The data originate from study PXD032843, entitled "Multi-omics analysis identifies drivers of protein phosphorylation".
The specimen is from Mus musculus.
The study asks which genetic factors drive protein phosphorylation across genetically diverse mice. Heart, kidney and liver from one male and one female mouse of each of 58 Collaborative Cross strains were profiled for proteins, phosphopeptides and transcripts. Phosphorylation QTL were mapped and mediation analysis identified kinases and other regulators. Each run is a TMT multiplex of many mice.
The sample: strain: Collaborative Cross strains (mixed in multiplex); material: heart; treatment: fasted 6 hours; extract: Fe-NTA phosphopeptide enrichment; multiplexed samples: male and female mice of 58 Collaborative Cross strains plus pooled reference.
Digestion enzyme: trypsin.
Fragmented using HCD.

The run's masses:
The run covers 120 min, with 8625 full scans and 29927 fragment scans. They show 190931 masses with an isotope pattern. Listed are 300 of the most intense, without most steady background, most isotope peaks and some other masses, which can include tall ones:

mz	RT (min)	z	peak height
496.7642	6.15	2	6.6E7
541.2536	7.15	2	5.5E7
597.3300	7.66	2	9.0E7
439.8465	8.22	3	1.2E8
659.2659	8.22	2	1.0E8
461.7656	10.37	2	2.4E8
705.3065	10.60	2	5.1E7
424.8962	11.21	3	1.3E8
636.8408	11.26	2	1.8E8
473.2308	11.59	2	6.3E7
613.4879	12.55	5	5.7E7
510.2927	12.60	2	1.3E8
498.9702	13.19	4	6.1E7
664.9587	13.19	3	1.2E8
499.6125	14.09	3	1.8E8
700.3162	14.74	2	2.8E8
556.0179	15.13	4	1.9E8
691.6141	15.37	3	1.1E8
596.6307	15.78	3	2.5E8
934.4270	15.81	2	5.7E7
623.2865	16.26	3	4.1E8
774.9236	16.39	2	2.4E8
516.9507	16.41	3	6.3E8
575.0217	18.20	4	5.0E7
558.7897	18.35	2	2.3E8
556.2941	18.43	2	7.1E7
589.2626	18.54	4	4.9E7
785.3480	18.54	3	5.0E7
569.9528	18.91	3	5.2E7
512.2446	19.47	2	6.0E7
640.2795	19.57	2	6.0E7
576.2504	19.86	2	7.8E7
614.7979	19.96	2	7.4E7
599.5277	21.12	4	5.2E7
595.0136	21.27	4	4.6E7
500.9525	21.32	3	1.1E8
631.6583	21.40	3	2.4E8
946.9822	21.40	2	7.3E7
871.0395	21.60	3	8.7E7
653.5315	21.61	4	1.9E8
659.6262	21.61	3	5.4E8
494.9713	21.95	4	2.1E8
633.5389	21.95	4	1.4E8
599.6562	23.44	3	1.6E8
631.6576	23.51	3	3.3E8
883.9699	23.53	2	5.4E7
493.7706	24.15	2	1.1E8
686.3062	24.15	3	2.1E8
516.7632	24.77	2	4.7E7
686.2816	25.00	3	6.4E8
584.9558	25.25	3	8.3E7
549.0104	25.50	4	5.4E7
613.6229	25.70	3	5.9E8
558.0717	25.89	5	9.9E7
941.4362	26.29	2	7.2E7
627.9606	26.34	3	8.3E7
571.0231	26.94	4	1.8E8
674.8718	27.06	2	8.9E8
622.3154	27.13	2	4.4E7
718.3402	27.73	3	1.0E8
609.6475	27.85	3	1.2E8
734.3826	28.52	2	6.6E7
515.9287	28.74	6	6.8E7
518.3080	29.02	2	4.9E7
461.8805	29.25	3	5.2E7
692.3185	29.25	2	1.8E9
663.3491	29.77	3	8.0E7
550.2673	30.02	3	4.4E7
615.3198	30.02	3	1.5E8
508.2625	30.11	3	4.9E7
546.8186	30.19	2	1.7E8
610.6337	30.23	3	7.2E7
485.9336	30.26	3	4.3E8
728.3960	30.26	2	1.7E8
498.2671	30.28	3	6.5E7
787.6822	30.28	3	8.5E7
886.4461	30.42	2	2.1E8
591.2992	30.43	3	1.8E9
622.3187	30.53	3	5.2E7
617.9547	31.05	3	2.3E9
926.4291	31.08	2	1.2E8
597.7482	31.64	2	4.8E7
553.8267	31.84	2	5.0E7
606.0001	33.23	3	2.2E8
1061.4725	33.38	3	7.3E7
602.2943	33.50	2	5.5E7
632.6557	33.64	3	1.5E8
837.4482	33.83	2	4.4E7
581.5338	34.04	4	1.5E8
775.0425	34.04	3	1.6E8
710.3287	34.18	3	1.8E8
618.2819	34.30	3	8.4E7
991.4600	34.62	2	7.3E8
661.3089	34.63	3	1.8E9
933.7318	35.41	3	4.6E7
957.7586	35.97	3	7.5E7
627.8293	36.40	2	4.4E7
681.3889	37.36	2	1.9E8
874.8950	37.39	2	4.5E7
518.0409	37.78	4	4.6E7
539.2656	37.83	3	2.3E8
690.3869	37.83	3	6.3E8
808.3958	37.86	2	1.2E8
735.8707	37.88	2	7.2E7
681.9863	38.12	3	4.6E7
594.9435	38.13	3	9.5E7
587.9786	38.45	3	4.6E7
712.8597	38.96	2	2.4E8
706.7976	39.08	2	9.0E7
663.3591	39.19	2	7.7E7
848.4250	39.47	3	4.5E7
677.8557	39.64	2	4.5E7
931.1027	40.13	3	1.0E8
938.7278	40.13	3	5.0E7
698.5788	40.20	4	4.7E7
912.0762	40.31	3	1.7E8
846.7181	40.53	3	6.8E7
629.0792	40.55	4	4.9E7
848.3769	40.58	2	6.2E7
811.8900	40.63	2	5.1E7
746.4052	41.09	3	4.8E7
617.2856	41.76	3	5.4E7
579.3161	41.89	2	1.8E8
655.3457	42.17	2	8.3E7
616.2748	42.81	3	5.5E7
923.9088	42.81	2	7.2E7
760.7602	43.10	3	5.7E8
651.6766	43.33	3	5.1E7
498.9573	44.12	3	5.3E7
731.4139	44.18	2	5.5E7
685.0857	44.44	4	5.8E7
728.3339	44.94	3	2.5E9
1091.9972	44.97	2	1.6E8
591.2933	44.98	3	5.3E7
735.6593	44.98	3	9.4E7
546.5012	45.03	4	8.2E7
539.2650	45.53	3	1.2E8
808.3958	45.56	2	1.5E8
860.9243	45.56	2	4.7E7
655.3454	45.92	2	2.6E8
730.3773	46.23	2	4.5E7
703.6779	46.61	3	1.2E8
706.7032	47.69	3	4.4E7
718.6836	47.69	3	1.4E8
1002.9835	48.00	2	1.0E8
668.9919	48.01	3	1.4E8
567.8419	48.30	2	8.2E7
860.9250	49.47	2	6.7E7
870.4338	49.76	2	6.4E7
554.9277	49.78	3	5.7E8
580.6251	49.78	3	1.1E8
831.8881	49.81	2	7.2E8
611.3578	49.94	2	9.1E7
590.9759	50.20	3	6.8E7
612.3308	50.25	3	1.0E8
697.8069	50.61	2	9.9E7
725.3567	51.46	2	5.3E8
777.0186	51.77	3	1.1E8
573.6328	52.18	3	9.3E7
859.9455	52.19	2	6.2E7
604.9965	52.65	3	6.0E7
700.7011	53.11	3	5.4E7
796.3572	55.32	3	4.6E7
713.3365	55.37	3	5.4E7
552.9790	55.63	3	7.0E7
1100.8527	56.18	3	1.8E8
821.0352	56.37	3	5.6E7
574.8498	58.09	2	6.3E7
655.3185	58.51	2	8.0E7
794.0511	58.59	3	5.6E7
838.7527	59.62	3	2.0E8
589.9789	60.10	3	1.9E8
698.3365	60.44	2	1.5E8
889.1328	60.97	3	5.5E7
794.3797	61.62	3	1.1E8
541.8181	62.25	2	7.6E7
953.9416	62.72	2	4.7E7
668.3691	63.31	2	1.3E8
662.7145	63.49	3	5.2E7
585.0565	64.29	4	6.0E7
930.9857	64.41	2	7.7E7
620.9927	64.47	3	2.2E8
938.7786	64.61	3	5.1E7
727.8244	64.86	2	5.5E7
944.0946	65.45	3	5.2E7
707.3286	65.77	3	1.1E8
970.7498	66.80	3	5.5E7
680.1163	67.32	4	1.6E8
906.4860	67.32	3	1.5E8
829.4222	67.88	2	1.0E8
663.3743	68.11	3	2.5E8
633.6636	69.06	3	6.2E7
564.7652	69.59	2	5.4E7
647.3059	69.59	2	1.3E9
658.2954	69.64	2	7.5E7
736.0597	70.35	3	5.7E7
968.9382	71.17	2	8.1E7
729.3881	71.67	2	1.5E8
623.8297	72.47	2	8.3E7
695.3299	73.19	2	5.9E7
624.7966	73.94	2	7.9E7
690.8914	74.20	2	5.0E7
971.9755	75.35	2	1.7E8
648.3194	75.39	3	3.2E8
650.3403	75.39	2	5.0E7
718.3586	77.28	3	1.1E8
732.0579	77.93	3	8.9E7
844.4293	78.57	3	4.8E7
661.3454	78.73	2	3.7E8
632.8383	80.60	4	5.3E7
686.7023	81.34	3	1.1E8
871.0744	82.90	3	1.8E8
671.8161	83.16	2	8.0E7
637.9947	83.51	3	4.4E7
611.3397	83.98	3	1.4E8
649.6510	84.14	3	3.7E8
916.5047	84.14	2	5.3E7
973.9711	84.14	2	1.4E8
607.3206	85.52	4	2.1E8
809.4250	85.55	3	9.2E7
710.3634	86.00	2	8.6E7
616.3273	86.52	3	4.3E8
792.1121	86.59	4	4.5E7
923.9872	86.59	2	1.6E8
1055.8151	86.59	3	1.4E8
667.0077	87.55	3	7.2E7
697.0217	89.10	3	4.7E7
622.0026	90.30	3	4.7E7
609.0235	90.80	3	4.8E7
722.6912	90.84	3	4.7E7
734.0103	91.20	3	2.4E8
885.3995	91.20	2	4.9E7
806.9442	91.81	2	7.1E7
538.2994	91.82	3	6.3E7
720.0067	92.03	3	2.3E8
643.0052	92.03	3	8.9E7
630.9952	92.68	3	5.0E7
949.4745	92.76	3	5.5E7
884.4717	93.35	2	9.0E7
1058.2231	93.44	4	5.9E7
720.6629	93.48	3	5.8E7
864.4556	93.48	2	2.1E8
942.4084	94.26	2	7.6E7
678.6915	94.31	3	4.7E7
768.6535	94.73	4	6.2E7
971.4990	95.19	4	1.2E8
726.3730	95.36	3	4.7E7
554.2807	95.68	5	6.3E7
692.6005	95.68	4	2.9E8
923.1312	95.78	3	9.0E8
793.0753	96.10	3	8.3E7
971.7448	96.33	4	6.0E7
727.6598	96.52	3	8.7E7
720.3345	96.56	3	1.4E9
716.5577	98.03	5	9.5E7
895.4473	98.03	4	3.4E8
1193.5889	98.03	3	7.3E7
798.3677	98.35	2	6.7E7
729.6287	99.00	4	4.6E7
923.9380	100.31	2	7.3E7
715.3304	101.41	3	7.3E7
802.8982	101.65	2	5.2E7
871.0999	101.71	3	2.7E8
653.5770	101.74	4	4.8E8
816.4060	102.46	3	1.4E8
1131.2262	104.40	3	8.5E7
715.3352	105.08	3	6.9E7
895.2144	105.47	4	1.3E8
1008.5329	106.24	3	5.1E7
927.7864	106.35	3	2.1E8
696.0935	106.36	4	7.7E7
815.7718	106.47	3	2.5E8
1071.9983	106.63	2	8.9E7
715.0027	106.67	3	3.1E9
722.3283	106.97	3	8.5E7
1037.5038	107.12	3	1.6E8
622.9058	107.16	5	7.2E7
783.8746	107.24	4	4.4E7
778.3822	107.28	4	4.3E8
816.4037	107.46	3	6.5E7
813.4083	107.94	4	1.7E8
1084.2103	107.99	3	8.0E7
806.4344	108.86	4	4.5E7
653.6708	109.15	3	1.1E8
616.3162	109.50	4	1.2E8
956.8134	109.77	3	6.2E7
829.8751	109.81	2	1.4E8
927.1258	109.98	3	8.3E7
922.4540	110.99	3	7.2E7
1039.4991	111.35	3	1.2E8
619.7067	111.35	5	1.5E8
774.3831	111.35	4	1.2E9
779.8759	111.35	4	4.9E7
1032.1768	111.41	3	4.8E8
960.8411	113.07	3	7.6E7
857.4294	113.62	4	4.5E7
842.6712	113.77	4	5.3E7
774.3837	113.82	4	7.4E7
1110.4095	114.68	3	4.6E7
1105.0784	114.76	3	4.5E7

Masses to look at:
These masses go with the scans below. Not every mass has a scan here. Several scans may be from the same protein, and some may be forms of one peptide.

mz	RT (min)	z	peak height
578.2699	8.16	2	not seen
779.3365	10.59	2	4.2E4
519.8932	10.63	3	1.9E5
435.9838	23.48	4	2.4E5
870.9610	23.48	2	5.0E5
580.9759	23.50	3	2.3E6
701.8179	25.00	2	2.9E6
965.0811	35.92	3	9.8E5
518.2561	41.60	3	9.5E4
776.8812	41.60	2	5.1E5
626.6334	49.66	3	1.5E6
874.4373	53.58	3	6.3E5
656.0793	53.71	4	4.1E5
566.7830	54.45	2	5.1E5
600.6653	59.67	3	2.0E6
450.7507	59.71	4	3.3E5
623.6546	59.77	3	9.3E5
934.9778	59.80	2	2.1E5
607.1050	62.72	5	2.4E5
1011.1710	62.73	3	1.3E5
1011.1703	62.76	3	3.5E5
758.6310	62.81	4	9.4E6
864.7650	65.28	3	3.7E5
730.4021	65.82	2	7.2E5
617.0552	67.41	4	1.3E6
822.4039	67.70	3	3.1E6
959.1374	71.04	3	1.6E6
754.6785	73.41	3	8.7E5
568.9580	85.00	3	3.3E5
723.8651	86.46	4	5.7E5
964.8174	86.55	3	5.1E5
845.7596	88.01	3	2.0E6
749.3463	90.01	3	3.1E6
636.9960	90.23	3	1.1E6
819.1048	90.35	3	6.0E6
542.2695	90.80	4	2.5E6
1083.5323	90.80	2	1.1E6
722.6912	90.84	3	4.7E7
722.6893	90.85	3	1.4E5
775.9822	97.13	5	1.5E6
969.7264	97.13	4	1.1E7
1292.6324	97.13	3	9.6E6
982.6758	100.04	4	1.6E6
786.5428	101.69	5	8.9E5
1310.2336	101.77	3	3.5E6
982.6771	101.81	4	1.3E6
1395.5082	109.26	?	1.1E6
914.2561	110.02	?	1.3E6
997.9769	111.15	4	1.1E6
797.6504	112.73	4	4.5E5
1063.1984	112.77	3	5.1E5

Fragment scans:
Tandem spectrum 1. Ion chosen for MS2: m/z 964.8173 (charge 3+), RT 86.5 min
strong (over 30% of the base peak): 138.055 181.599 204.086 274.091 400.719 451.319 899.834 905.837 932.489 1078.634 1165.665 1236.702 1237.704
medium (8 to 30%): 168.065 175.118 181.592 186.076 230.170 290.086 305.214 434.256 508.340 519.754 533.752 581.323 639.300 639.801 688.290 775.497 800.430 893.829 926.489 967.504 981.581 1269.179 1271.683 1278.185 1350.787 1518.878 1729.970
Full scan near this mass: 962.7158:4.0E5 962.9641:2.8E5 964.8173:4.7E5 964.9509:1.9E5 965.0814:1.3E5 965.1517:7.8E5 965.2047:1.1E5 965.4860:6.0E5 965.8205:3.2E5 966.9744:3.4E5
Proposed peptide: (+304.21)-GSGRS(+79.97)S(+79.97)PAPNPALASPGPAQLQLVR 50%; (+304.21)-GS(+79.97)GRSS(+79.97)PAPNPALASPGPAQLQLVR 35%; (+304.21)-GS(+79.97)GRS(+79.97)SPAPNPALASPGPAQLQLVR 5%
The site of the modification is ambiguous.
Peak labels for the leading candidate:
ion	m/z
y1	175.118
cleaved tag	305.214
b8-H3PO4++	533.752
b10-H3PO4++	639.300
b10-H3PO4++ isotope	639.801
b10++	688.290
y9	981.581
y10	1078.634
y11	1165.665
y12	1236.702
y12 isotope	1237.704

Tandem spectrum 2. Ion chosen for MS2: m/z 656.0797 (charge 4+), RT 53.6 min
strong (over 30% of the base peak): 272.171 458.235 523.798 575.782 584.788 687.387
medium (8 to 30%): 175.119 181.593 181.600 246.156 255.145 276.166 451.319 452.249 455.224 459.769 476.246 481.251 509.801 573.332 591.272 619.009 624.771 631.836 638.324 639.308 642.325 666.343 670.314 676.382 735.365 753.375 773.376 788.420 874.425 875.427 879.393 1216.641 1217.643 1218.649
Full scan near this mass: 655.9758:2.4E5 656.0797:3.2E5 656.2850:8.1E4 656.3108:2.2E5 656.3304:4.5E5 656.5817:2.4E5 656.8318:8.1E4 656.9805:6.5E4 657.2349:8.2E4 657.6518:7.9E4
Proposed peptide: (+304.21)-RSEGALQVLDPGSRT(+79.97)PDGEPR 60%; (+304.21)-RSEGALQVLDPGS(+79.97)RTPDGEPR 25%
The site of the modification is ambiguous.
Peak labels for the leading candidate:
ion	m/z
y1	175.119
y2-NH3	255.145
y2	272.171
y4	458.235
b6++	459.769
b7++	523.798
b8++	573.332
y11-H3PO4++	575.782
y11++	624.771
y6	670.314
b10++	687.387
b5-NH3	788.420

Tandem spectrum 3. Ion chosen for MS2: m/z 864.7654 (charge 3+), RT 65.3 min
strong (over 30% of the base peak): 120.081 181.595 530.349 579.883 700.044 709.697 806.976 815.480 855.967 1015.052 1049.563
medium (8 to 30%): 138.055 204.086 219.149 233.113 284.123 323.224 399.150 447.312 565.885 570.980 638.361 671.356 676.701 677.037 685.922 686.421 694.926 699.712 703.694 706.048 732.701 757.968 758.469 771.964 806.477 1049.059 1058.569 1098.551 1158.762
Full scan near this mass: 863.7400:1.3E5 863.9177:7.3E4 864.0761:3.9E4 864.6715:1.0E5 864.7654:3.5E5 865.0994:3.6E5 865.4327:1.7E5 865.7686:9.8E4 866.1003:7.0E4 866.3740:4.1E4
Proposed peptide: (+304.21)-RK(+304.21)PS(+79.97)VPDTASPADDSFVD 90%
Peak labels:
ion	m/z
imm(F)	120.081
y2	233.113
int(PAD)	284.123
int(PADD)	399.150
b2++	447.312
b4-H3PO4++	530.349
b5-H3PO4++	579.883
b7-H3PO4++	685.922
b7-H3PO4++ isotope	686.421
b9-H3PO4++	771.964
b10-H3PO4++	815.480
b10-NH3++	855.967
b15-NH3++	1098.551
b5-H3PO4	1158.762

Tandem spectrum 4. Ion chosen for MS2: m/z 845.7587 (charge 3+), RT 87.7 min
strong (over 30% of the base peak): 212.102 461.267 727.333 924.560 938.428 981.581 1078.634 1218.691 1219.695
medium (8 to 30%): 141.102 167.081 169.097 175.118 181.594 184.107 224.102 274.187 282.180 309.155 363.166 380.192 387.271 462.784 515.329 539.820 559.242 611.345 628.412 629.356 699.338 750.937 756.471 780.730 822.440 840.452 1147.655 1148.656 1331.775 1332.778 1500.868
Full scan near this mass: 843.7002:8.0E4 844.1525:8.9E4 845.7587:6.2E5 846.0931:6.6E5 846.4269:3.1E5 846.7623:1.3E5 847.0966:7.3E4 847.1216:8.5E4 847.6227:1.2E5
Proposed peptide: (+304.21)-SS(+79.97)PAPNPALAS(+79.97)PGPAQLQLVR 70%; (+304.21)-S(+79.97)SPAPNPALAS(+79.97)PGPAQLQLVR 30%
The site of the modification is ambiguous.
Peak labels for the leading candidate:
ion	m/z
int(PA-CO)	141.102
int(PA)	169.097
y1	175.118
int(PN-CO)	184.107
int(PN)	212.102
y2	274.187
int(PAL)	282.180
int(PNP)	309.155
int(PAPN)	380.192
y3	387.271
b2-H3PO4	461.267
y8++	462.784
y4	515.329
y10++	539.820
b2	559.242
y5	628.412
b4-H3PO4	629.356
a4	699.338
b4	727.333
y6	756.471
b6-H3PO4	840.452
y8	924.560
b6	938.428
y9	981.581
y10	1078.634
y11-H3PO4	1147.655
y11-H3PO4 isotope	1148.656
y12-H3PO4	1218.691
y12-H3PO4 isotope	1219.695
y13-H3PO4	1331.775
y13-H3PO4 isotope	1332.778

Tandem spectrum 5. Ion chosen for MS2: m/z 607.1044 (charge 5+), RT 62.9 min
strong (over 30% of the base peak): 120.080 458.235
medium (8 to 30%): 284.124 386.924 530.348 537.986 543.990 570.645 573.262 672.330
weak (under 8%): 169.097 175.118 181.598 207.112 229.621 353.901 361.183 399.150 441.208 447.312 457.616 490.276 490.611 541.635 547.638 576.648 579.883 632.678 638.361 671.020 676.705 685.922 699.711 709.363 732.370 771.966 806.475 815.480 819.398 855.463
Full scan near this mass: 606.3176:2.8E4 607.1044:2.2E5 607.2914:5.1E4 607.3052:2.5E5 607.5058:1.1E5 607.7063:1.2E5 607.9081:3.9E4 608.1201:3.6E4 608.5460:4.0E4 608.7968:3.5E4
Proposed peptide: (+304.21)-RK(+304.21)PS(+79.97)VPDTASPADDSFVDPGER 99%
Peak labels:
ion	m/z
imm(F)	120.080
int(PA)	169.097
y1	175.118
y4++	229.621
int(PAD)	284.124
y3	361.183
int(PADD)	399.150
y4-NH3	441.208
b2++	447.312
y4	458.235
b7+++	490.276
b7+++ isotope	490.611
b4-H3PO4++	530.348
b9+++	547.638
y5	573.262
b10+++	576.648
b5-H3PO4++	579.883
b12+++	632.678
b13+++	671.020
y6	672.330
b7-H3PO4++	685.922
b14+++	709.363
b9-H3PO4++	771.966
b10-H3PO4++	815.480
y7	819.398
b10-H2O++	855.463

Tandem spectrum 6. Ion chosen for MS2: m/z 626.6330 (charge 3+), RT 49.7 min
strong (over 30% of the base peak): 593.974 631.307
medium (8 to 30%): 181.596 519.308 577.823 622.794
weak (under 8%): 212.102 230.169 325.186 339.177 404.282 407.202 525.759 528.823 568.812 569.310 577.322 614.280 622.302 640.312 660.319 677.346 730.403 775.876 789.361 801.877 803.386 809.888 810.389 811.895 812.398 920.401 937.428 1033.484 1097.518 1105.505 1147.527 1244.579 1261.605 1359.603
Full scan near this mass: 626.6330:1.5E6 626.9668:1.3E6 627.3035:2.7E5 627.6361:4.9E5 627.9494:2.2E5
Proposed peptide: (+304.21)-VDPNLMENRYS(+79.97)R 99%
Peak labels:
ion	m/z
int(PN)	212.102
int(PNL)	325.186
y5-H3PO4++	339.177
b1	404.282
y3-H3PO4	407.202
b2	519.308
y8-H3PO4++	525.759
parent-H3PO4+++	593.974
y10-H3PO4++	631.307
y5-H3PO4	677.346
b4	730.403
y7-H3PO4	937.428
y10-H3PO4	1261.605
y10	1359.603

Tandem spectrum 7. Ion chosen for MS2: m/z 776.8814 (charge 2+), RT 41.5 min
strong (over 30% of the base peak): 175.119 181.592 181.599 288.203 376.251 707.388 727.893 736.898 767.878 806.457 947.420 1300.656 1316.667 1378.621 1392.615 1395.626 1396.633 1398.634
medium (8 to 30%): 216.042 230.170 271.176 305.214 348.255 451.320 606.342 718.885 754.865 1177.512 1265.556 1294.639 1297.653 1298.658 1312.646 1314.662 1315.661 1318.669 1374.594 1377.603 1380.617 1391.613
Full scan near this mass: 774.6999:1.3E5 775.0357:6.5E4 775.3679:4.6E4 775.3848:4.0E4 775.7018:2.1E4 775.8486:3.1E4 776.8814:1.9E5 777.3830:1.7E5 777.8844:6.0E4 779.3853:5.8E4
Proposed peptide: (+304.21)-ATETVY(+79.97)SEIR 98%
Peak labels:
ion	m/z
y1	175.119
imm(Y(ph))	216.042
y2-NH3	271.176
y2	288.203
cleaved tag	305.214
a1	348.255
b1	376.251
b3	606.342
b4	707.388
parent-H3PO4++	727.893
parent-H2O++	767.878
b5	806.457
y7	947.420
y9	1177.512
b8	1265.556

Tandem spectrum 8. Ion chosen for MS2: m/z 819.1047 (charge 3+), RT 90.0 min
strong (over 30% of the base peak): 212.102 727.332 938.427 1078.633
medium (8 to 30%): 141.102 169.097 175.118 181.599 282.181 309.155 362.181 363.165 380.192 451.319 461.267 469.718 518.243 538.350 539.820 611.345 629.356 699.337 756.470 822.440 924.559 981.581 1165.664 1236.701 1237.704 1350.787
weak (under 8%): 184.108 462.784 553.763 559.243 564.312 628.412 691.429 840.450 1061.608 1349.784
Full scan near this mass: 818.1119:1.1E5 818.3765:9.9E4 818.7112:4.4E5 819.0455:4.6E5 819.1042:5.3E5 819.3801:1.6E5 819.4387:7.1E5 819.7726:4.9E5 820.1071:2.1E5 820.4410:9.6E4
Proposed peptide: (+304.21)-SS(+79.97)PAPNPALASPGPAQLQLVR 80%; (+304.21)-S(+79.97)SPAPNPALASPGPAQLQLVR 20%
The site of the modification is ambiguous.
Peak labels for the leading candidate:
ion	m/z
int(PA-CO)	141.102
int(PA)	169.097
y1	175.118
int(PN-CO)	184.108
int(PN)	212.102
int(PAL)	282.181
int(PNP)	309.155
int(PAPN)	380.192
b2-H3PO4	461.267
y8++	462.784
y10++	539.820
b2	559.243
int(PNPALA)	564.312
y5	628.412
b4-H3PO4	629.356
a4	699.337
b4	727.332
y6	756.470
b6-H3PO4	840.450
y8	924.559
b6	938.427
y9	981.581
y10-NH3	1061.608
y10	1078.633
y11	1165.664
y12	1236.701
y12 isotope	1237.704
y13	1349.784
y13 isotope	1350.787

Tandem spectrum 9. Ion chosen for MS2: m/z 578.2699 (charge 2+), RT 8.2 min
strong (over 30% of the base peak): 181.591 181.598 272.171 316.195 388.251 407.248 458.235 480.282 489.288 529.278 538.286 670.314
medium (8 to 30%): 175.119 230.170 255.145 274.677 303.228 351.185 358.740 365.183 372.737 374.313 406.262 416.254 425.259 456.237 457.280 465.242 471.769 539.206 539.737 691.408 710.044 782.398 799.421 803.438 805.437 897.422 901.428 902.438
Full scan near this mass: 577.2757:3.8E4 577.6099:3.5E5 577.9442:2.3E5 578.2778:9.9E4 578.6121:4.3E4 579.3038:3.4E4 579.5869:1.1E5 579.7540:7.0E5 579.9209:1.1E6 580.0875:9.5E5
Proposed peptide: (+304.21)-T(+79.97)PDGEPR 75%; other 25%
Peak labels:
ion	m/z
y1	175.119
y2-NH3	255.145
y2	272.171
y4	458.235
parent-H3PO4++	529.278
y6	670.314

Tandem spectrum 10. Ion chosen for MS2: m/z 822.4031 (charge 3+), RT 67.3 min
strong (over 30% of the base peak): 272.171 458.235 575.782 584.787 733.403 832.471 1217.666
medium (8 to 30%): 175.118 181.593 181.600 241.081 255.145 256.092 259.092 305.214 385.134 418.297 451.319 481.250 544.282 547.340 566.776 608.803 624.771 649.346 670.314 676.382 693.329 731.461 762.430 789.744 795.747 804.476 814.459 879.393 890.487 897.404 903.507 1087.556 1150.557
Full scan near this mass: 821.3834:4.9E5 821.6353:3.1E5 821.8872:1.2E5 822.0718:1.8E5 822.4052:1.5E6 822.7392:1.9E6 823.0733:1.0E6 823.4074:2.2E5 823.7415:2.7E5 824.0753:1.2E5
Proposed peptide: (+304.21)-SEGALQVLDPGSRT(+79.97)PDGEPR 60%; (+304.21)-SEGALQVLDPGS(+79.97)RTPDGEPR 25%
The site of the modification is ambiguous.
Peak labels for the leading candidate:
ion	m/z
y1	175.118
y2-NH3	255.145
y2	272.171
cleaved tag	305.214
y4	458.235
y11-H3PO4++	575.782
y11++	624.771
b4	649.346
y6	670.314
b5	762.430
parent-H3PO4+++	789.744
b6	890.487
y11-H3PO4	1150.557
b9	1217.666

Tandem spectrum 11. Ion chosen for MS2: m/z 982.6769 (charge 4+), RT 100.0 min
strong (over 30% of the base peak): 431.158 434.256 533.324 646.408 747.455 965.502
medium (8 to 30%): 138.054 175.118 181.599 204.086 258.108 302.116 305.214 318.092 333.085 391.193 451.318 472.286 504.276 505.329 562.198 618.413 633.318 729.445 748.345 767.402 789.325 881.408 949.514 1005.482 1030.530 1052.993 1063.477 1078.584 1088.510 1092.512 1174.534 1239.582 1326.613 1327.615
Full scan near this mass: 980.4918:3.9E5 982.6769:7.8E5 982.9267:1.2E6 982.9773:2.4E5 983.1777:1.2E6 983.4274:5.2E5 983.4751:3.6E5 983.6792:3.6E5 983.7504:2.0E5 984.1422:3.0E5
Proposed peptide: (+304.21)-EVITSDDGSDC(+57.02)GDATELDIS(+79.97)HSFSGSLDELSER 35%; (+304.21)-EVITSDDGS(+79.97)DC(+57.02)GDATELDISHSFSGSLDELSER 35%; (+304.21)-EVITSDDGSDC(+57.02)GDAT(+79.97)ELDISHSFSGSLDELSER 15%; other 15%
The site of the modification is ambiguous.
Peak labels for the leading candidate:
ion	m/z
y1	175.118
cleaved tag	305.214
int(SDD)	318.092
int(DC(+57.02)G)	333.085
y3	391.193
b1	434.256
y4	504.276
a2	505.329
b2	533.324
a3	618.413
y5	633.318
b3	646.408
b4-H2O	729.445
b4	747.455
y6	748.345
b6	949.514
y9	1005.482
y10	1092.512
y11	1239.582
y12	1326.613
y12 isotope	1327.615

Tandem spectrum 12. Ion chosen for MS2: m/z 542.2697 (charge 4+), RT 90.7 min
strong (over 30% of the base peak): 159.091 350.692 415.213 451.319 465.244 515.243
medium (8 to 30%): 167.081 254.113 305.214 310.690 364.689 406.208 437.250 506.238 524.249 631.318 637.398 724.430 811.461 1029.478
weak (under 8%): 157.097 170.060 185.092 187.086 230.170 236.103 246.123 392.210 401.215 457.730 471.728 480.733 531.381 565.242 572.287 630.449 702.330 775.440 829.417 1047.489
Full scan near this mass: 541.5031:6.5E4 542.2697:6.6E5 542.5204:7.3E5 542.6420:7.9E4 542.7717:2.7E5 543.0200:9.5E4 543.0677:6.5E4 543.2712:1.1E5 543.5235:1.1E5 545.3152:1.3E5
Proposed peptide: (+304.21)-C(+57.02)PS(+79.97)PTMSLPSSWK(+304.21) 99%
Peak labels:
ion	m/z
int(PS-CO)	157.097
imm(W)	159.091
int(PS-H2O)	167.081
int(PS)	185.092
cleaved tag	305.214
y2-NH3++	310.690
a1	437.250
y1	451.319
b1	465.244
b3-H3PO4	631.318
y2	637.398
y3	724.430
y4	811.461
b5-H3PO4	829.417
b7-H3PO4	1047.489

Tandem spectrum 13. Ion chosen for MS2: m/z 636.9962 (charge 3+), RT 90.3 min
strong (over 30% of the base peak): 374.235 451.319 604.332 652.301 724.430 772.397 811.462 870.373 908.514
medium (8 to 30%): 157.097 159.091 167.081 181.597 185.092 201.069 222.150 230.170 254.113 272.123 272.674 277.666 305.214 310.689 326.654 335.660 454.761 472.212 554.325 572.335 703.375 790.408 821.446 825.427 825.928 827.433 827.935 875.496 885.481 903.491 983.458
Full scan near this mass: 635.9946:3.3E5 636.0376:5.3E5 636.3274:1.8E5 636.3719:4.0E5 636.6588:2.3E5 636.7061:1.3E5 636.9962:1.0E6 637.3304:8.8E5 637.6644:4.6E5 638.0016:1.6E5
Compared with scan 12, this peptide measures about 257.08 Da lighter. The peaks in common include that scan's y1, y3 and y4.
Proposed peptide: (+304.21)-S(+79.97)PTMSLPSSWK(+304.21) 99%
Peak labels:
ion	m/z
int(PS-CO)	157.097
imm(W)	159.091
int(PS-H2O)	167.081
int(PS)	185.092
int(PSS-H2O)	254.113
int(PSS)	272.123
cleaved tag	305.214
y2-NH3++	310.689
y1	451.319
y5++	454.761
b1	472.212
b3-H3PO4	572.335
parent-H3PO4+++	604.332
b3-H2O	652.301
b4-H3PO4	703.375
y3	724.430
b5-H3PO4	790.408
y4	811.462
b5-H2O	870.373
b6-H3PO4	903.491
y5	908.514
b6-H2O	983.458

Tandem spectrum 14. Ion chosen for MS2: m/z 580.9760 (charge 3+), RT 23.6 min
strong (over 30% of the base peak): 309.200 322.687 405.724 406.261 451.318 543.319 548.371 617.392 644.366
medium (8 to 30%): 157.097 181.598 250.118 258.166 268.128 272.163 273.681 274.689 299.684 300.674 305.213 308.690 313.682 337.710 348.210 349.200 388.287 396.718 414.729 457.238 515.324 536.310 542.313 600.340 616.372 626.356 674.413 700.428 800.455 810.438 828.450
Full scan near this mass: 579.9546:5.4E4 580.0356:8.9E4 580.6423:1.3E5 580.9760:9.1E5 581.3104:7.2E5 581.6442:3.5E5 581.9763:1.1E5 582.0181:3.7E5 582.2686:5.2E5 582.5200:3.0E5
Proposed peptide: (+304.21)-THTPSPTS(+79.97)PK(+304.21) 98%
Peak labels:
ion	m/z
b2++	272.163
y2++	274.689
cleaved tag	305.213
y3-H3PO4++	309.200
b3-H2O++	313.682
b3++	322.687
b5-H2O++	405.724
b1	406.261
b5++	414.729
y1	451.318
y5++	457.238
a2	515.324
b2	543.319
y2	548.371
a3	616.372
y3-H3PO4	617.392
b3-H2O	626.356
b3	644.366
a5	800.455
b5-H2O	810.438
b5	828.450

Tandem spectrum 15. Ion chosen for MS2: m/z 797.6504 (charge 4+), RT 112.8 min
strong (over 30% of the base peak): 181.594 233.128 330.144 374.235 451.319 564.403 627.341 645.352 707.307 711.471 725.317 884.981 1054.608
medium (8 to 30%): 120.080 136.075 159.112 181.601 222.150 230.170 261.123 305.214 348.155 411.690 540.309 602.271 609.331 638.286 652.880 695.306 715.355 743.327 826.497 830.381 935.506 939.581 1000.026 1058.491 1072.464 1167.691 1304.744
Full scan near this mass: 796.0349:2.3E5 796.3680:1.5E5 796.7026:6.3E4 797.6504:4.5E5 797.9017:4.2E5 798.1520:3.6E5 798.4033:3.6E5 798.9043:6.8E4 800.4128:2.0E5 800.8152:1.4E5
Proposed peptide: (+304.21)-S(+79.97)PSSPYSVETPYGFHLDLDFLK(+304.21) 98%
Peak labels:
ion	m/z
imm(F)	120.080
imm(Y)	136.075
int(PY-CO)	233.128
int(PY)	261.123
cleaved tag	305.214
int(SPY-H2O)	330.144
int(SPY)	348.155
y1	451.319
y2	564.403
int(PYGFH)	602.271
b3-H2O	638.286
b4-H3PO4	645.352
y8++	652.880
y3	711.471
int(PYGFHL)	715.355
b4-H2O	725.317
b4	743.327
y4	826.497
y12++	884.981
y13++	935.506
y5	939.581
y14++	1000.026
y6	1054.608
b16-H2O++	1058.491
b7-H2O	1072.464
y7	1167.691
y8	1304.744

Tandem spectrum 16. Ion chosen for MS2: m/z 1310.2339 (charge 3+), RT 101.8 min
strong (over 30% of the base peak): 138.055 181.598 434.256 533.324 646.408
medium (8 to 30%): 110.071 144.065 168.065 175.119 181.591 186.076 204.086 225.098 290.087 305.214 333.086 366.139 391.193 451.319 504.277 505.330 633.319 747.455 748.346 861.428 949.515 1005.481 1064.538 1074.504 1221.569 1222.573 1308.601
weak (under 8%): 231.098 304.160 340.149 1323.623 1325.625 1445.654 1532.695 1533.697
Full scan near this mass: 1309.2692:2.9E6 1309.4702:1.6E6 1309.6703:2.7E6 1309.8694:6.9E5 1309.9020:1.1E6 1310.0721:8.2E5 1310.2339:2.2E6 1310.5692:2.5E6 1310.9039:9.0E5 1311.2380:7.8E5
Proposed peptide: (+304.21)-EVITSDDGSDC(+57.02)GDATELDISHSFS(+79.97)GSLDELSER picked at isotope +1 95%
Peak labels:
ion	m/z
imm(H)	110.071
y1	175.119
int(SH)	225.098
int(TE)	231.098
y2	304.160
cleaved tag	305.214
int(DC(+57.02)G)	333.086
y3	391.193
b1	434.256
y4	504.277
a2	505.330
b2	533.324
y5	633.319
b3	646.408
b4	747.455
y6	748.346
y7	861.428
b6	949.515
y9	1005.481
b7	1064.538
y10-H3PO4	1074.504
y11-H3PO4	1221.569
y11-H3PO4 isotope	1222.573
y12-H3PO4	1308.601
b10	1323.623
y13-H3PO4	1445.654
y14-H3PO4	1532.695
y14-H3PO4 isotope	1533.697

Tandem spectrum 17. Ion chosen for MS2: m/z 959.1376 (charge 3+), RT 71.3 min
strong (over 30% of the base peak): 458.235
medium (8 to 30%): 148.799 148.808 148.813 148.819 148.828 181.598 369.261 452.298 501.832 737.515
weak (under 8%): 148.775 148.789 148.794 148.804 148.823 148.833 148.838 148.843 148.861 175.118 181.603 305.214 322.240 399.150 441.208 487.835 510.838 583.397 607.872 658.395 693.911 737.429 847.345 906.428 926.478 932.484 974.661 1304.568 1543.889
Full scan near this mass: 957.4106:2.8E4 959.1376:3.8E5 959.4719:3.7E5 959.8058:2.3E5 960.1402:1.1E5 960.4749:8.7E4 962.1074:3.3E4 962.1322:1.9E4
Compared with scan 5, the neutral mass is about 156.09 Da lighter. The peaks in common include that scan's y1 and y4. Shifted by that mass, divided by the ion's charge: scan 5's b2++ to 369.261 (b1++ here).
Proposed peptide: (+304.21)-K(+304.21)PS(+79.97)VPDTASPADDSFVDPGER 99%
Peak labels:
ion	m/z
y1	175.118
cleaved tag	305.214
b1++	369.261
int(PADD)	399.150
y4-NH3	441.208
b3-H3PO4++	452.298
y4	458.235
b4-H3PO4++	501.832
b6-H3PO4++	607.872
b7-H3PO4++	658.395
b8-H3PO4++	693.911
b9-H3PO4++	737.429
b1	737.515
y8	906.428
parent-H3PO4+++	926.478
y12	1304.568

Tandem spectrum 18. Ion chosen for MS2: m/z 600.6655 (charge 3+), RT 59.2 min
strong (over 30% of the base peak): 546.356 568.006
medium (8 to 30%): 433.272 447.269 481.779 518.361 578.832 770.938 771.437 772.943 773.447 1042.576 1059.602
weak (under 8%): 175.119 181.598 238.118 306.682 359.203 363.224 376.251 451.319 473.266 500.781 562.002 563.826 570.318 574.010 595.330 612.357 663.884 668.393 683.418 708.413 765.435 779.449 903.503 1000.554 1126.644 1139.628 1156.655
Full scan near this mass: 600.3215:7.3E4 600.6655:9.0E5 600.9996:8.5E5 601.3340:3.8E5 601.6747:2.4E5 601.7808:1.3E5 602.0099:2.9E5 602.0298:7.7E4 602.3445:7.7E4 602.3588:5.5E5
Proposed peptide: (+304.21)-AGLPPS(+79.97)PALPRPSR 99%
Peak labels:
ion	m/z
y1	175.119
y5++	306.682
y3	359.203
y6++	363.224
b1	376.251
b2	433.272
y8++	447.269
y9-H3PO4++	481.779
a3	518.361
b3	546.356
parent-H3PO4+++	568.006
y11-H3PO4++	578.832
y5-NH3	595.330
y5	612.357
y13-H3PO4++	663.884
y6-NH3	708.413
y7-NH3	779.449
y10-H3PO4	1059.602
y11-H3PO4	1156.655

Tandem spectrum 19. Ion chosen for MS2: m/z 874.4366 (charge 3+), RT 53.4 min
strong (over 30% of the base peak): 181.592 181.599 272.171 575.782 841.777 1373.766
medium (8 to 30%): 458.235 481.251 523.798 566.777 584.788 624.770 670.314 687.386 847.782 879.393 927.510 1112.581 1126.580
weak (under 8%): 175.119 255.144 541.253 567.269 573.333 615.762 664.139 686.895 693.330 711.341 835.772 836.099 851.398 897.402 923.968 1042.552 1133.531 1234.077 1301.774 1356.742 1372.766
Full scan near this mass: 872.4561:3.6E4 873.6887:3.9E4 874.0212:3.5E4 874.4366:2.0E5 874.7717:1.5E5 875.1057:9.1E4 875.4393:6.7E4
Proposed peptide: (+304.21)-RSEGALQVLDPGSRT(+79.97)PDGEPR 75%; (+304.21)-RSEGALQVLDPGS(+79.97)RTPDGEPR 15%
The site of the modification is ambiguous.
Peak labels for the leading candidate:
ion	m/z
y1	175.119
y2-NH3	255.144
y2	272.171
y4	458.235
b7++	523.798
b8++	573.333
y11-H3PO4++	575.782
y11-H2O++	615.762
y11++	624.770
y6	670.314
b10++	687.386
parent-H3PO4+++	841.777
y18-H3PO4++	923.968
b15-H3PO4++	927.510
b19-H3PO4++	1126.580
b10-NH3	1356.742
b10	1373.766

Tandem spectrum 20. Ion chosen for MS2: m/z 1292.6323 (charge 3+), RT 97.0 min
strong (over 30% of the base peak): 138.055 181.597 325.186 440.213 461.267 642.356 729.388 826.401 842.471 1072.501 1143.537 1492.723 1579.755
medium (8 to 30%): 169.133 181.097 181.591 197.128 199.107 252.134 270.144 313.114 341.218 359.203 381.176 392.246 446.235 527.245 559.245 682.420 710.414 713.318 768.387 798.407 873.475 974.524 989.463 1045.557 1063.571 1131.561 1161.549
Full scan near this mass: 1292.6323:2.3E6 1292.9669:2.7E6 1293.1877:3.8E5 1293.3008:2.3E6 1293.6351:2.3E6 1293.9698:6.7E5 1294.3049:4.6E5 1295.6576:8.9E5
Proposed peptide: (+304.21)-SS(+79.97)PGLYTAPVQDSLQPTAVSPTYSSDISPVSPSR 90%
Peak labels:
ion	m/z
int(PV-CO)	169.133
int(PT-H2O)	181.097
int(PV)	197.128
int(PT)	199.107
int(TAP-H2O)	252.134
int(TAP)	270.144
int(PVQ)	325.186
y3	359.203
b1	392.246
int(PVQD)	440.213
y4	446.235
b2-H3PO4	461.267
int(PVQDS)	527.245
b2	559.245
y6	642.356
b4	713.318
y7	729.388
a5	798.407
b5	826.401
y8	842.471
b6	989.463
b8-H3PO4	1063.571
b7-H2O	1072.501
y11	1131.561
b8-H2O	1143.537
b8	1161.549
y14	1492.723
y15	1579.755

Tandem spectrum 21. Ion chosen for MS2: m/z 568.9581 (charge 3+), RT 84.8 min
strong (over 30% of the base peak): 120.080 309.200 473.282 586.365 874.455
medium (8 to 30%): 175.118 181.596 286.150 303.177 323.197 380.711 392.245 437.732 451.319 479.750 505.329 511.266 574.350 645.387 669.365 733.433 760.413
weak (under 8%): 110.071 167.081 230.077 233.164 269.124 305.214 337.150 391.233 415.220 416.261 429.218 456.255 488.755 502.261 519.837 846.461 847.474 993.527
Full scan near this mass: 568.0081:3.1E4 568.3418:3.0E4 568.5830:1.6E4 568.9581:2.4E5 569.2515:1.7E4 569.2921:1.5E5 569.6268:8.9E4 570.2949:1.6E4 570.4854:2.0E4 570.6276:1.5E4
Proposed peptide: (+304.21)-SLS(+79.97)ADNFIGIQR 99%
Peak labels:
ion	m/z
imm(F)	120.080
y1	175.118
int(DN)	230.077
y2-NH3	286.150
y2	303.177
cleaved tag	305.214
b1	392.245
y3	416.261
y4-NH3	456.255
y4	473.282
b2	505.329
b3-H3PO4	574.350
y5	586.365
b4-H3PO4	645.387
y6	733.433
b5-H3PO4	760.413
y7	847.474
b6-H3PO4	874.455

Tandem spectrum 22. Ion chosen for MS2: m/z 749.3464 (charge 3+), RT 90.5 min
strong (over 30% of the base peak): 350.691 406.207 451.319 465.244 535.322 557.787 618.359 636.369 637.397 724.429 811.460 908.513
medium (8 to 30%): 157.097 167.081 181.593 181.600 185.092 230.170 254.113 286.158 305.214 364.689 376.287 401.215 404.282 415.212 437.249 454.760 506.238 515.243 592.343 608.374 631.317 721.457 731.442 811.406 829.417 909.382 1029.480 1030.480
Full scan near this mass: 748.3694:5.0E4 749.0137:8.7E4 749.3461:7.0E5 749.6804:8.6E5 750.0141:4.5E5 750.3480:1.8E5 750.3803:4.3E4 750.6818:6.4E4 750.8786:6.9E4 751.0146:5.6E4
Against scan 12, the neutral mass is about 79.97 Da heavier. The peaks in common include scan 12's b1, y1, y2, y3 and y4.
Proposed peptide: (+304.21)-C(+57.02)PS(+79.97)PTMS(+79.97)LPSSWK(+304.21) 98%
Peak labels:
ion	m/z
int(PS-CO)	157.097
int(PS-H2O)	167.081
int(PS)	185.092
cleaved tag	305.214
a1	437.249
y1	451.319
y5++	454.760
b1	465.244
b3-H3PO4	631.317
y2	637.397
y3	724.429
y4	811.460
b5-H3PO4	829.417
y5	908.513
b5-H2O	909.382

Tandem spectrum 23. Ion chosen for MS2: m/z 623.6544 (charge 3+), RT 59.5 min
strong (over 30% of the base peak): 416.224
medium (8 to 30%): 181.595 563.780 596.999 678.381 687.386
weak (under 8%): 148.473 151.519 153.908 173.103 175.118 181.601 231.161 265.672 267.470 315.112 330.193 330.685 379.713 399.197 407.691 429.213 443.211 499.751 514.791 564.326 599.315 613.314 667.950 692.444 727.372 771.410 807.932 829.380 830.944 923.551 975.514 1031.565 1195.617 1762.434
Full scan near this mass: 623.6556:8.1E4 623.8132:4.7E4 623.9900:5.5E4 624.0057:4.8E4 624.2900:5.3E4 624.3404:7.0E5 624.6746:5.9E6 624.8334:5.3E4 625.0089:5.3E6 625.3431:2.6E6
Proposed peptide: (+304.21)-RS(+79.97)EGALQVLDPGSR 99%
Peak labels:
ion	m/z
y1	175.118
b1++	231.161
b2-H3PO4++	265.672
b3-H3PO4++	330.193
y4-NH3	399.197
b4++	407.691
y4	416.224
b5++	443.211
b6++	499.751
b7-H3PO4++	514.791
b7++	563.780
b8-H3PO4++	564.326
b8++	613.314
b10-H3PO4++	678.381
b10++	727.372

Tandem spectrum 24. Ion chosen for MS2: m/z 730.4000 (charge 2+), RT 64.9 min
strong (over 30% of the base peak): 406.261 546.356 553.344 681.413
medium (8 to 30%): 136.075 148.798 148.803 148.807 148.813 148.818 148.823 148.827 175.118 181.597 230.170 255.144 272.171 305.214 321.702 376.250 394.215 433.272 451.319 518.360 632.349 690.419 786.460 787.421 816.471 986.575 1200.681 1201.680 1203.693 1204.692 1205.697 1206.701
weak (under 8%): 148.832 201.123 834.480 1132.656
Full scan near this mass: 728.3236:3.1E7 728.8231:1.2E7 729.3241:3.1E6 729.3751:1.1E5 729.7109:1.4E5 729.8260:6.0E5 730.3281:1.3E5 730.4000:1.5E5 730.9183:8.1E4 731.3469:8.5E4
Against scan 18, the neutral mass is about 340.19 Da lighter. The peaks in common include that scan's b1, b2, b3 and y1. Moved by the same mass: scan 18's y5 to 272.171 (y2 here).
Proposed peptide: (+304.21)-AGLPPS(+79.97)PALPR 99%
Peak labels:
ion	m/z
y1	175.118
y2-NH3	255.144
y2	272.171
cleaved tag	305.214
b1	376.250
b2	433.272
a3	518.360
b3	546.356
y5	553.344
parent-H3PO4++	681.413
y8-H3PO4	816.471
y10-H3PO4	986.575

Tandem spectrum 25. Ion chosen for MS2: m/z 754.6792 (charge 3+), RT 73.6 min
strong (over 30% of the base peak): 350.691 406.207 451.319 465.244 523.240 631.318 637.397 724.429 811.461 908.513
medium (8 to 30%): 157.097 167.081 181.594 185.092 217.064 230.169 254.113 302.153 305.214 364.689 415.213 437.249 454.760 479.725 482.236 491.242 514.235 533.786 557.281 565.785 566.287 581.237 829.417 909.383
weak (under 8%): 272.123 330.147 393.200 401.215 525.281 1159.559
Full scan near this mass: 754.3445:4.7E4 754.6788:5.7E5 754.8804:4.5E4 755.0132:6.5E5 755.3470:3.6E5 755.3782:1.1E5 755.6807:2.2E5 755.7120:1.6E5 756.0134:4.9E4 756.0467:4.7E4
Against scan 22, this peptide measures about 16.00 Da heavier. Shared peaks include that scan's b1, y1, y2, y3, y4, y5 and y5++.
Proposed peptide: (+304.21)-C(+57.02)PS(+79.97)PTM(+15.99)S(+79.97)LPSSWK(+304.21) 98%
Peak labels:
ion	m/z
int(PS-CO)	157.097
int(PS-H2O)	167.081
int(PS)	185.092
int(PSS-H2O)	254.113
int(PSS)	272.123
cleaved tag	305.214
a1	437.249
y1	451.319
y5++	454.760
b1	465.244
b3-H3PO4	631.318
y2	637.397
y3	724.429
y4	811.461
b5-H3PO4	829.417
y5	908.513
b5-H2O	909.383

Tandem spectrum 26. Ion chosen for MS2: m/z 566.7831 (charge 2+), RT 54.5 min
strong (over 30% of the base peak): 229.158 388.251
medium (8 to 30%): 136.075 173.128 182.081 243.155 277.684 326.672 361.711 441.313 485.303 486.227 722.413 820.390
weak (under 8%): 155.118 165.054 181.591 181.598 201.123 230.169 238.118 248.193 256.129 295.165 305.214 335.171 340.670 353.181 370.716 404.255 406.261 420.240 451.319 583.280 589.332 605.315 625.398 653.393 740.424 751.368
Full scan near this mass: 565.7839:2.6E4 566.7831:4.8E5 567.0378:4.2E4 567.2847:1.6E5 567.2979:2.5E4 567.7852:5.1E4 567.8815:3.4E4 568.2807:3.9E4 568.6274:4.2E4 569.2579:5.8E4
Proposed peptide: (+304.21)-T(+79.97)PPASLY 99%
Peak labels:
ion	m/z
imm(Y)	136.075
y1	182.081
int(PAS-H2O)	238.118
int(PAS)	256.129
y2	295.165
cleaved tag	305.214
int(PPAS)	353.181
b2-H3PO4	485.303
b1	486.227
b2	583.280
b4-H3PO4	653.393
b5-H3PO4	740.424
b4	751.368
b5-H2O	820.390

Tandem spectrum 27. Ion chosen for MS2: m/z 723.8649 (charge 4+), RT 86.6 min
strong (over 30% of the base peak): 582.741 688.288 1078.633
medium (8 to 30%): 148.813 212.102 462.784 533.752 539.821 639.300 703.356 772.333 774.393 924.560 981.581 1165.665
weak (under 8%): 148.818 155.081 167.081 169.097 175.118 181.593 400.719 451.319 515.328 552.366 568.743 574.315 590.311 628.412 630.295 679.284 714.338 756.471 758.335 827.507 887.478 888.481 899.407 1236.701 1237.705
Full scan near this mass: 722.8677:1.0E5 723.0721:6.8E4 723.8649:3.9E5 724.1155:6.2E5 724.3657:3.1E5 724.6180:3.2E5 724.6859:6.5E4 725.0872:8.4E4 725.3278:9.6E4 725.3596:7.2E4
Proposed peptide: (+304.21)-GSGRS(+79.97)S(+79.97)PAPNPALASPGPAQLQLVR 50%; (+304.21)-GS(+79.97)GRSS(+79.97)PAPNPALASPGPAQLQLVR 40%; (+304.21)-GS(+79.97)GRS(+79.97)SPAPNPALASPGPAQLQLVR 10%
The site of the modification is ambiguous.
Peak labels for the leading candidate:
ion	m/z
int(PG)	155.081
int(PA)	169.097
y1	175.118
int(PN)	212.102
y8++	462.784
y4	515.328
b8-H3PO4++	533.752
y10++	539.821
b8++	582.741
y5	628.412
b10-H3PO4++	639.300
b10-H2O++	679.284
b10++	688.288
y6	756.471
b12++	772.333
y7	827.507
y8	924.560
y9	981.581
y10	1078.633
y11	1165.665
y12	1236.701
y12 isotope	1237.705

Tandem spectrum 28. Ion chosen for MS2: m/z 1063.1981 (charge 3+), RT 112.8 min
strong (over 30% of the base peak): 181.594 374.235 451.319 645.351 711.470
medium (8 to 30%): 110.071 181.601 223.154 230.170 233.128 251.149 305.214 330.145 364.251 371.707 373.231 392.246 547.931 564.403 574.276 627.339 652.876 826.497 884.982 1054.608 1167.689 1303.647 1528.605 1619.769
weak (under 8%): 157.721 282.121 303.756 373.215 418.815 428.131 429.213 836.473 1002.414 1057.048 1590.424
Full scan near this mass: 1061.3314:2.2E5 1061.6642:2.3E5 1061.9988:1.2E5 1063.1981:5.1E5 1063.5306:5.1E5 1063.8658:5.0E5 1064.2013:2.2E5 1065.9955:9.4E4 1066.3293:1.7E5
The same neutral mass as scan 15, in a different charge state and at about the same time. A modification may sit on another residue here, which would move the fragments between the two sites. Recurring here: that scan's y1, y2, y3, y4, y6, y7, y8++ and y12++.
Proposed peptide: (+304.21)-SPSS(+79.97)PYSVETPYGFHLDLDFLK(+304.21) 70%; (+304.21)-SPS(+79.97)SPYSVETPYGFHLDLDFLK(+304.21) 20%; (+304.21)-S(+79.97)PSSPYSVETPYGFHLDLDFLK(+304.21) 5%
The site of the modification is ambiguous.
Peak labels for the leading candidate:
ion	m/z
imm(H)	110.071
int(HL-CO)	223.154
int(HL)	251.149
cleaved tag	305.214
a1	364.251
b1	392.246
y1	451.319
y2	564.403
b4-H3PO4	645.351
y8++	652.876
y3	711.470
y4	826.497
y12++	884.982
y6	1054.608
y7	1167.689

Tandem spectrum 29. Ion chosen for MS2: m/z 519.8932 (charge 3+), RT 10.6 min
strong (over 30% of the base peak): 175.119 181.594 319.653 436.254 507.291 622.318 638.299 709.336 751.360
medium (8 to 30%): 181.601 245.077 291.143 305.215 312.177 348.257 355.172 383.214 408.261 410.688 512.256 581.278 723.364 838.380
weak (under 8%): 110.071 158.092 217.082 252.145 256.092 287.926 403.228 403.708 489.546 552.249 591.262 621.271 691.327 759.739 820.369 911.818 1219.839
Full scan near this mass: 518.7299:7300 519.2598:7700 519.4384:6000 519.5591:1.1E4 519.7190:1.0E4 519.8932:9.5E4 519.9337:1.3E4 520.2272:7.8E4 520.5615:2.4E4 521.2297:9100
Proposed peptide: (+304.21)-MADEAGS(+79.97)EAHR 99%
Peak labels:
ion	m/z
imm(H)	110.071
y1-NH3	158.092
y1	175.119
int(DE-CO)	217.082
int(DE)	245.077
y5-H3PO4++	291.143
cleaved tag	305.215
y2	312.177
y6-H3PO4++	319.653
y7-H3PO4++	355.172
y3	383.214
a1	408.261
b1	436.254
b2	507.291
y4	512.256
y5-H3PO4	581.278
b3	622.318
y6-H3PO4	638.299
y7-H3PO4	709.336
a4	723.364
b4	751.360
y8-H3PO4	838.380

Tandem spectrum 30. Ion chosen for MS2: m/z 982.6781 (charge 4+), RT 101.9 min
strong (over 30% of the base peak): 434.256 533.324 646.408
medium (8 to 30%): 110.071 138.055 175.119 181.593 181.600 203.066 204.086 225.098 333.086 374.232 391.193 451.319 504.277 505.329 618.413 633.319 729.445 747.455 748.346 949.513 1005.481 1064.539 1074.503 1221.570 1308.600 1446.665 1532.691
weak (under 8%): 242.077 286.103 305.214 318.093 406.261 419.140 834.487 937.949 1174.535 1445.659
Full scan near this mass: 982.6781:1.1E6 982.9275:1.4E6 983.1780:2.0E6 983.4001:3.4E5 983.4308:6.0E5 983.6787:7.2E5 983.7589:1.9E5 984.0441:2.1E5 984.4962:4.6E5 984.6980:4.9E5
Proposed peptide: (+304.21)-EVITSDDGSDC(+57.02)GDATELDISHSFS(+79.97)GSLDELSER 95%
Peak labels:
ion	m/z
imm(H)	110.071
y1	175.119
int(SD)	203.066
int(SH)	225.098
cleaved tag	305.214
int(SDD)	318.093
int(DC(+57.02)G)	333.086
y3	391.193
a1	406.261
int(TSDD)	419.140
b1	434.256
y4	504.277
a2	505.329
b2	533.324
a3	618.413
y5	633.319
b3	646.408
b4-H2O	729.445
b4	747.455
y6	748.346
b5	834.487
b6	949.513
y9	1005.481
b7	1064.539
y10-H3PO4	1074.503
y11-H3PO4	1221.570
y12-H3PO4	1308.600
y13-H3PO4	1445.659
y13-H3PO4 isotope	1446.665
y14-H3PO4	1532.691

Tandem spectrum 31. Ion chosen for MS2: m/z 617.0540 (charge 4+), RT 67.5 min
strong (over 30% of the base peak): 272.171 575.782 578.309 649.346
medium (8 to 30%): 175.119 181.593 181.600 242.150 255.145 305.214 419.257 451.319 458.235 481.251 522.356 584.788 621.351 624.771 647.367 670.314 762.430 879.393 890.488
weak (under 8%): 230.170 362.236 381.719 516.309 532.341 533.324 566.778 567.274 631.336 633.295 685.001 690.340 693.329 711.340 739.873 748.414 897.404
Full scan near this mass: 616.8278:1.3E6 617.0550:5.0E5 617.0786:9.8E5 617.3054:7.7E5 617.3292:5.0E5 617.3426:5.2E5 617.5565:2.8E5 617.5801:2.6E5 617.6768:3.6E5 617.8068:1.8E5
Proposed peptide: (+304.21)-SEGALQVLDPGSRT(+79.97)PDGEPR 65%; (+304.21)-SEGALQVLDPGS(+79.97)RTPDGEPR 35%
The site of the modification is ambiguous.
Peak labels for the leading candidate:
ion	m/z
y1	175.119
int(LQ)	242.150
y2-NH3	255.145
y2	272.171
cleaved tag	305.214
y4	458.235
y11-H3PO4++	575.782
b3	578.309
a4	621.351
y11++	624.771
b4-H2O	631.336
y12-H3PO4++	633.295
b4	649.346
y6	670.314
b5	762.430
b6	890.488

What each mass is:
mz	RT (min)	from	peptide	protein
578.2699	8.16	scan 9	(+304.21)-T(+79.97)PDGEPR (uncertain)	Kank3, if the peptide is right
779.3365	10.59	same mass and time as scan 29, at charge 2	(+304.21)-MADEAGS(+79.97)EAHR	Fga
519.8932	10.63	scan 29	(+304.21)-MADEAGS(+79.97)EAHR	Fga
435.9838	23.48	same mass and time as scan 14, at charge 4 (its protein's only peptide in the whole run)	(+304.21)-THTPSPTS(+79.97)PK(+304.21)	Cap2 (rests on one peptide)
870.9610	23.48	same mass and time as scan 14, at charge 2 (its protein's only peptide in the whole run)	(+304.21)-THTPSPTS(+79.97)PK(+304.21)	Cap2 (rests on one peptide)
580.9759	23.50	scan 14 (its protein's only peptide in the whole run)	(+304.21)-THTPSPTS(+79.97)PK(+304.21)	Cap2 (rests on one peptide)
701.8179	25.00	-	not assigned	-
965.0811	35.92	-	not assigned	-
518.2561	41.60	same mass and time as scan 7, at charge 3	(+304.21)-ATETVY(+79.97)SEIR	Pecam1
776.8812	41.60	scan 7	(+304.21)-ATETVY(+79.97)SEIR	Pecam1
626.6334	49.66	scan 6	(+304.21)-VDPNLMENRYS(+79.97)R	Pecam1
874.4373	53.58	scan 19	(+304.21)-RSEGALQVLDPGSRT(+79.97)PDGEPR (site uncertain)	Kank3
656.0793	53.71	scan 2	(+304.21)-RSEGALQVLDPGSRT(+79.97)PDGEPR (site uncertain)	Kank3
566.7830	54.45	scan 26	(+304.21)-T(+79.97)PPASLY	Synpo
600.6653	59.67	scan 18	(+304.21)-AGLPPS(+79.97)PALPRPSR	Synpo
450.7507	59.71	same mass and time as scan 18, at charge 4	(+304.21)-AGLPPS(+79.97)PALPRPSR	Synpo
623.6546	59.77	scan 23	(+304.21)-RS(+79.97)EGALQVLDPGSR	Kank3
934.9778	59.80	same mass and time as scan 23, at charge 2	(+304.21)-RS(+79.97)EGALQVLDPGSR	Kank3
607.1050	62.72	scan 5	(+304.21)-RK(+304.21)PS(+79.97)VPDTASPADDSFVDPGER	Nck1
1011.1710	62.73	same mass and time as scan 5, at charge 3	(+304.21)-RK(+304.21)PS(+79.97)VPDTASPADDSFVDPGER	Nck1
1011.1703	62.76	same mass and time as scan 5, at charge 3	(+304.21)-RK(+304.21)PS(+79.97)VPDTASPADDSFVDPGER	Nck1
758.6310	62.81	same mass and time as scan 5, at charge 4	(+304.21)-RK(+304.21)PS(+79.97)VPDTASPADDSFVDPGER	Nck1
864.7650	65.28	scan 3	(+304.21)-RK(+304.21)PS(+79.97)VPDTASPADDSFVD	Nck1
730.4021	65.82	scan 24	(+304.21)-AGLPPS(+79.97)PALPR	Synpo
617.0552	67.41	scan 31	(+304.21)-SEGALQVLDPGSRT(+79.97)PDGEPR (site uncertain)	Kank3
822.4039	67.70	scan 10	(+304.21)-SEGALQVLDPGSRT(+79.97)PDGEPR (site uncertain)	Kank3
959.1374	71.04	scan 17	(+304.21)-K(+304.21)PS(+79.97)VPDTASPADDSFVDPGER	Nck1
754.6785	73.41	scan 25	(+304.21)-C(+57.02)PS(+79.97)PTM(+15.99)S(+79.97)LPSSWK(+304.21)	Synpo
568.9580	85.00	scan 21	(+304.21)-SLS(+79.97)ADNFIGIQR	Ccnyl1
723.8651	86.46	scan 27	(+304.21)-GSGRS(+79.97)S(+79.97)PAPNPALASPGPAQLQLVR (site uncertain)	Kank3
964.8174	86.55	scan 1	(+304.21)-GSGRS(+79.97)S(+79.97)PAPNPALASPGPAQLQLVR (site uncertain)	Kank3
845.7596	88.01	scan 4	(+304.21)-SS(+79.97)PAPNPALAS(+79.97)PGPAQLQLVR (site uncertain)	Kank3
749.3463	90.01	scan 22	(+304.21)-C(+57.02)PS(+79.97)PTMS(+79.97)LPSSWK(+304.21)	Synpo
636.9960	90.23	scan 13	(+304.21)-S(+79.97)PTMSLPSSWK(+304.21)	Synpo
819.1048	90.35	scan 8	(+304.21)-SS(+79.97)PAPNPALASPGPAQLQLVR (site uncertain)	Kank3
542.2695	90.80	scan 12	(+304.21)-C(+57.02)PS(+79.97)PTMSLPSSWK(+304.21)	Synpo
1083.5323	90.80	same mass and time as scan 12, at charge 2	(+304.21)-C(+57.02)PS(+79.97)PTMSLPSSWK(+304.21)	Synpo
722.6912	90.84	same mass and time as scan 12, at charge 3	(+304.21)-C(+57.02)PS(+79.97)PTMSLPSSWK(+304.21)	Synpo
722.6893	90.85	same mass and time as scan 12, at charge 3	(+304.21)-C(+57.02)PS(+79.97)PTMSLPSSWK(+304.21)	Synpo
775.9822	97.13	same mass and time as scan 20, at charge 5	(+304.21)-SS(+79.97)PGLYTAPVQDSLQPTAVSPTYSSDISPVSPSR	Synpo
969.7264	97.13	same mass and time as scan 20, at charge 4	(+304.21)-SS(+79.97)PGLYTAPVQDSLQPTAVSPTYSSDISPVSPSR	Synpo
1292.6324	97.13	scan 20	(+304.21)-SS(+79.97)PGLYTAPVQDSLQPTAVSPTYSSDISPVSPSR	Synpo
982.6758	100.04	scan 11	(+304.21)-EVITSDDGSDC(+57.02)GDATELDIS(+79.97)HSFSGSLDELSER (site uncertain)	Fga
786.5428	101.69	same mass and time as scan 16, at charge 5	(+304.21)-EVITSDDGSDC(+57.02)GDATELDISHSFS(+79.97)GSLDELSER picked at isotope +1	Fga
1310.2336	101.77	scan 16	(+304.21)-EVITSDDGSDC(+57.02)GDATELDISHSFS(+79.97)GSLDELSER picked at isotope +1	Fga
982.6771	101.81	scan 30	(+304.21)-EVITSDDGSDC(+57.02)GDATELDISHSFS(+79.97)GSLDELSER	Fga
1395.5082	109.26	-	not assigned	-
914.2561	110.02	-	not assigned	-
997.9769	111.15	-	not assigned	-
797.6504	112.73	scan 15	(+304.21)-S(+79.97)PSSPYSVETPYGFHLDLDFLK(+304.21)	Kank3
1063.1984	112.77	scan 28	(+304.21)-SPSS(+79.97)PYSVETPYGFHLDLDFLK(+304.21) (site uncertain)	Kank3

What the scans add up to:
- Scans 1, 2, 4, 8, 10, 15, 19, 23, 27, 28 and 31: 6 peptides of KN motif and ankyrin repeat domain-containing protein 3 (Kank3, Q9Z1P7). These scans cover residues 28-49, 162-186 and 278-298 of its 791 residues. Scan 9 may belong here too.
- Scans 3, 5 and 17: 3 peptides of SH2/SH3 adapter protein Nck1 (Nck1, Q99M51). These scans cover residues 82-103 of its 377 residues.
- Scans 6 and 7: 2 peptides of Platelet endothelial cell adhesion molecule (Pecam1, Q08481). These scans cover residues 697-706 and 708-719 of its 727 residues.
- Scans 11, 16, 29 and 30: 2 peptides of Fibrinogen alpha chain (Fga, E9PV24). These scans cover residues 428-460 and 525-535 of its 789 residues.
- Scans 12, 13, 18, 20, 22, 24, 25 and 26: 6 peptides of Synaptopodin (Synpo, Q8CC35). These scans cover residues 738-750, 769-775 and 849-896 of its 929 residues.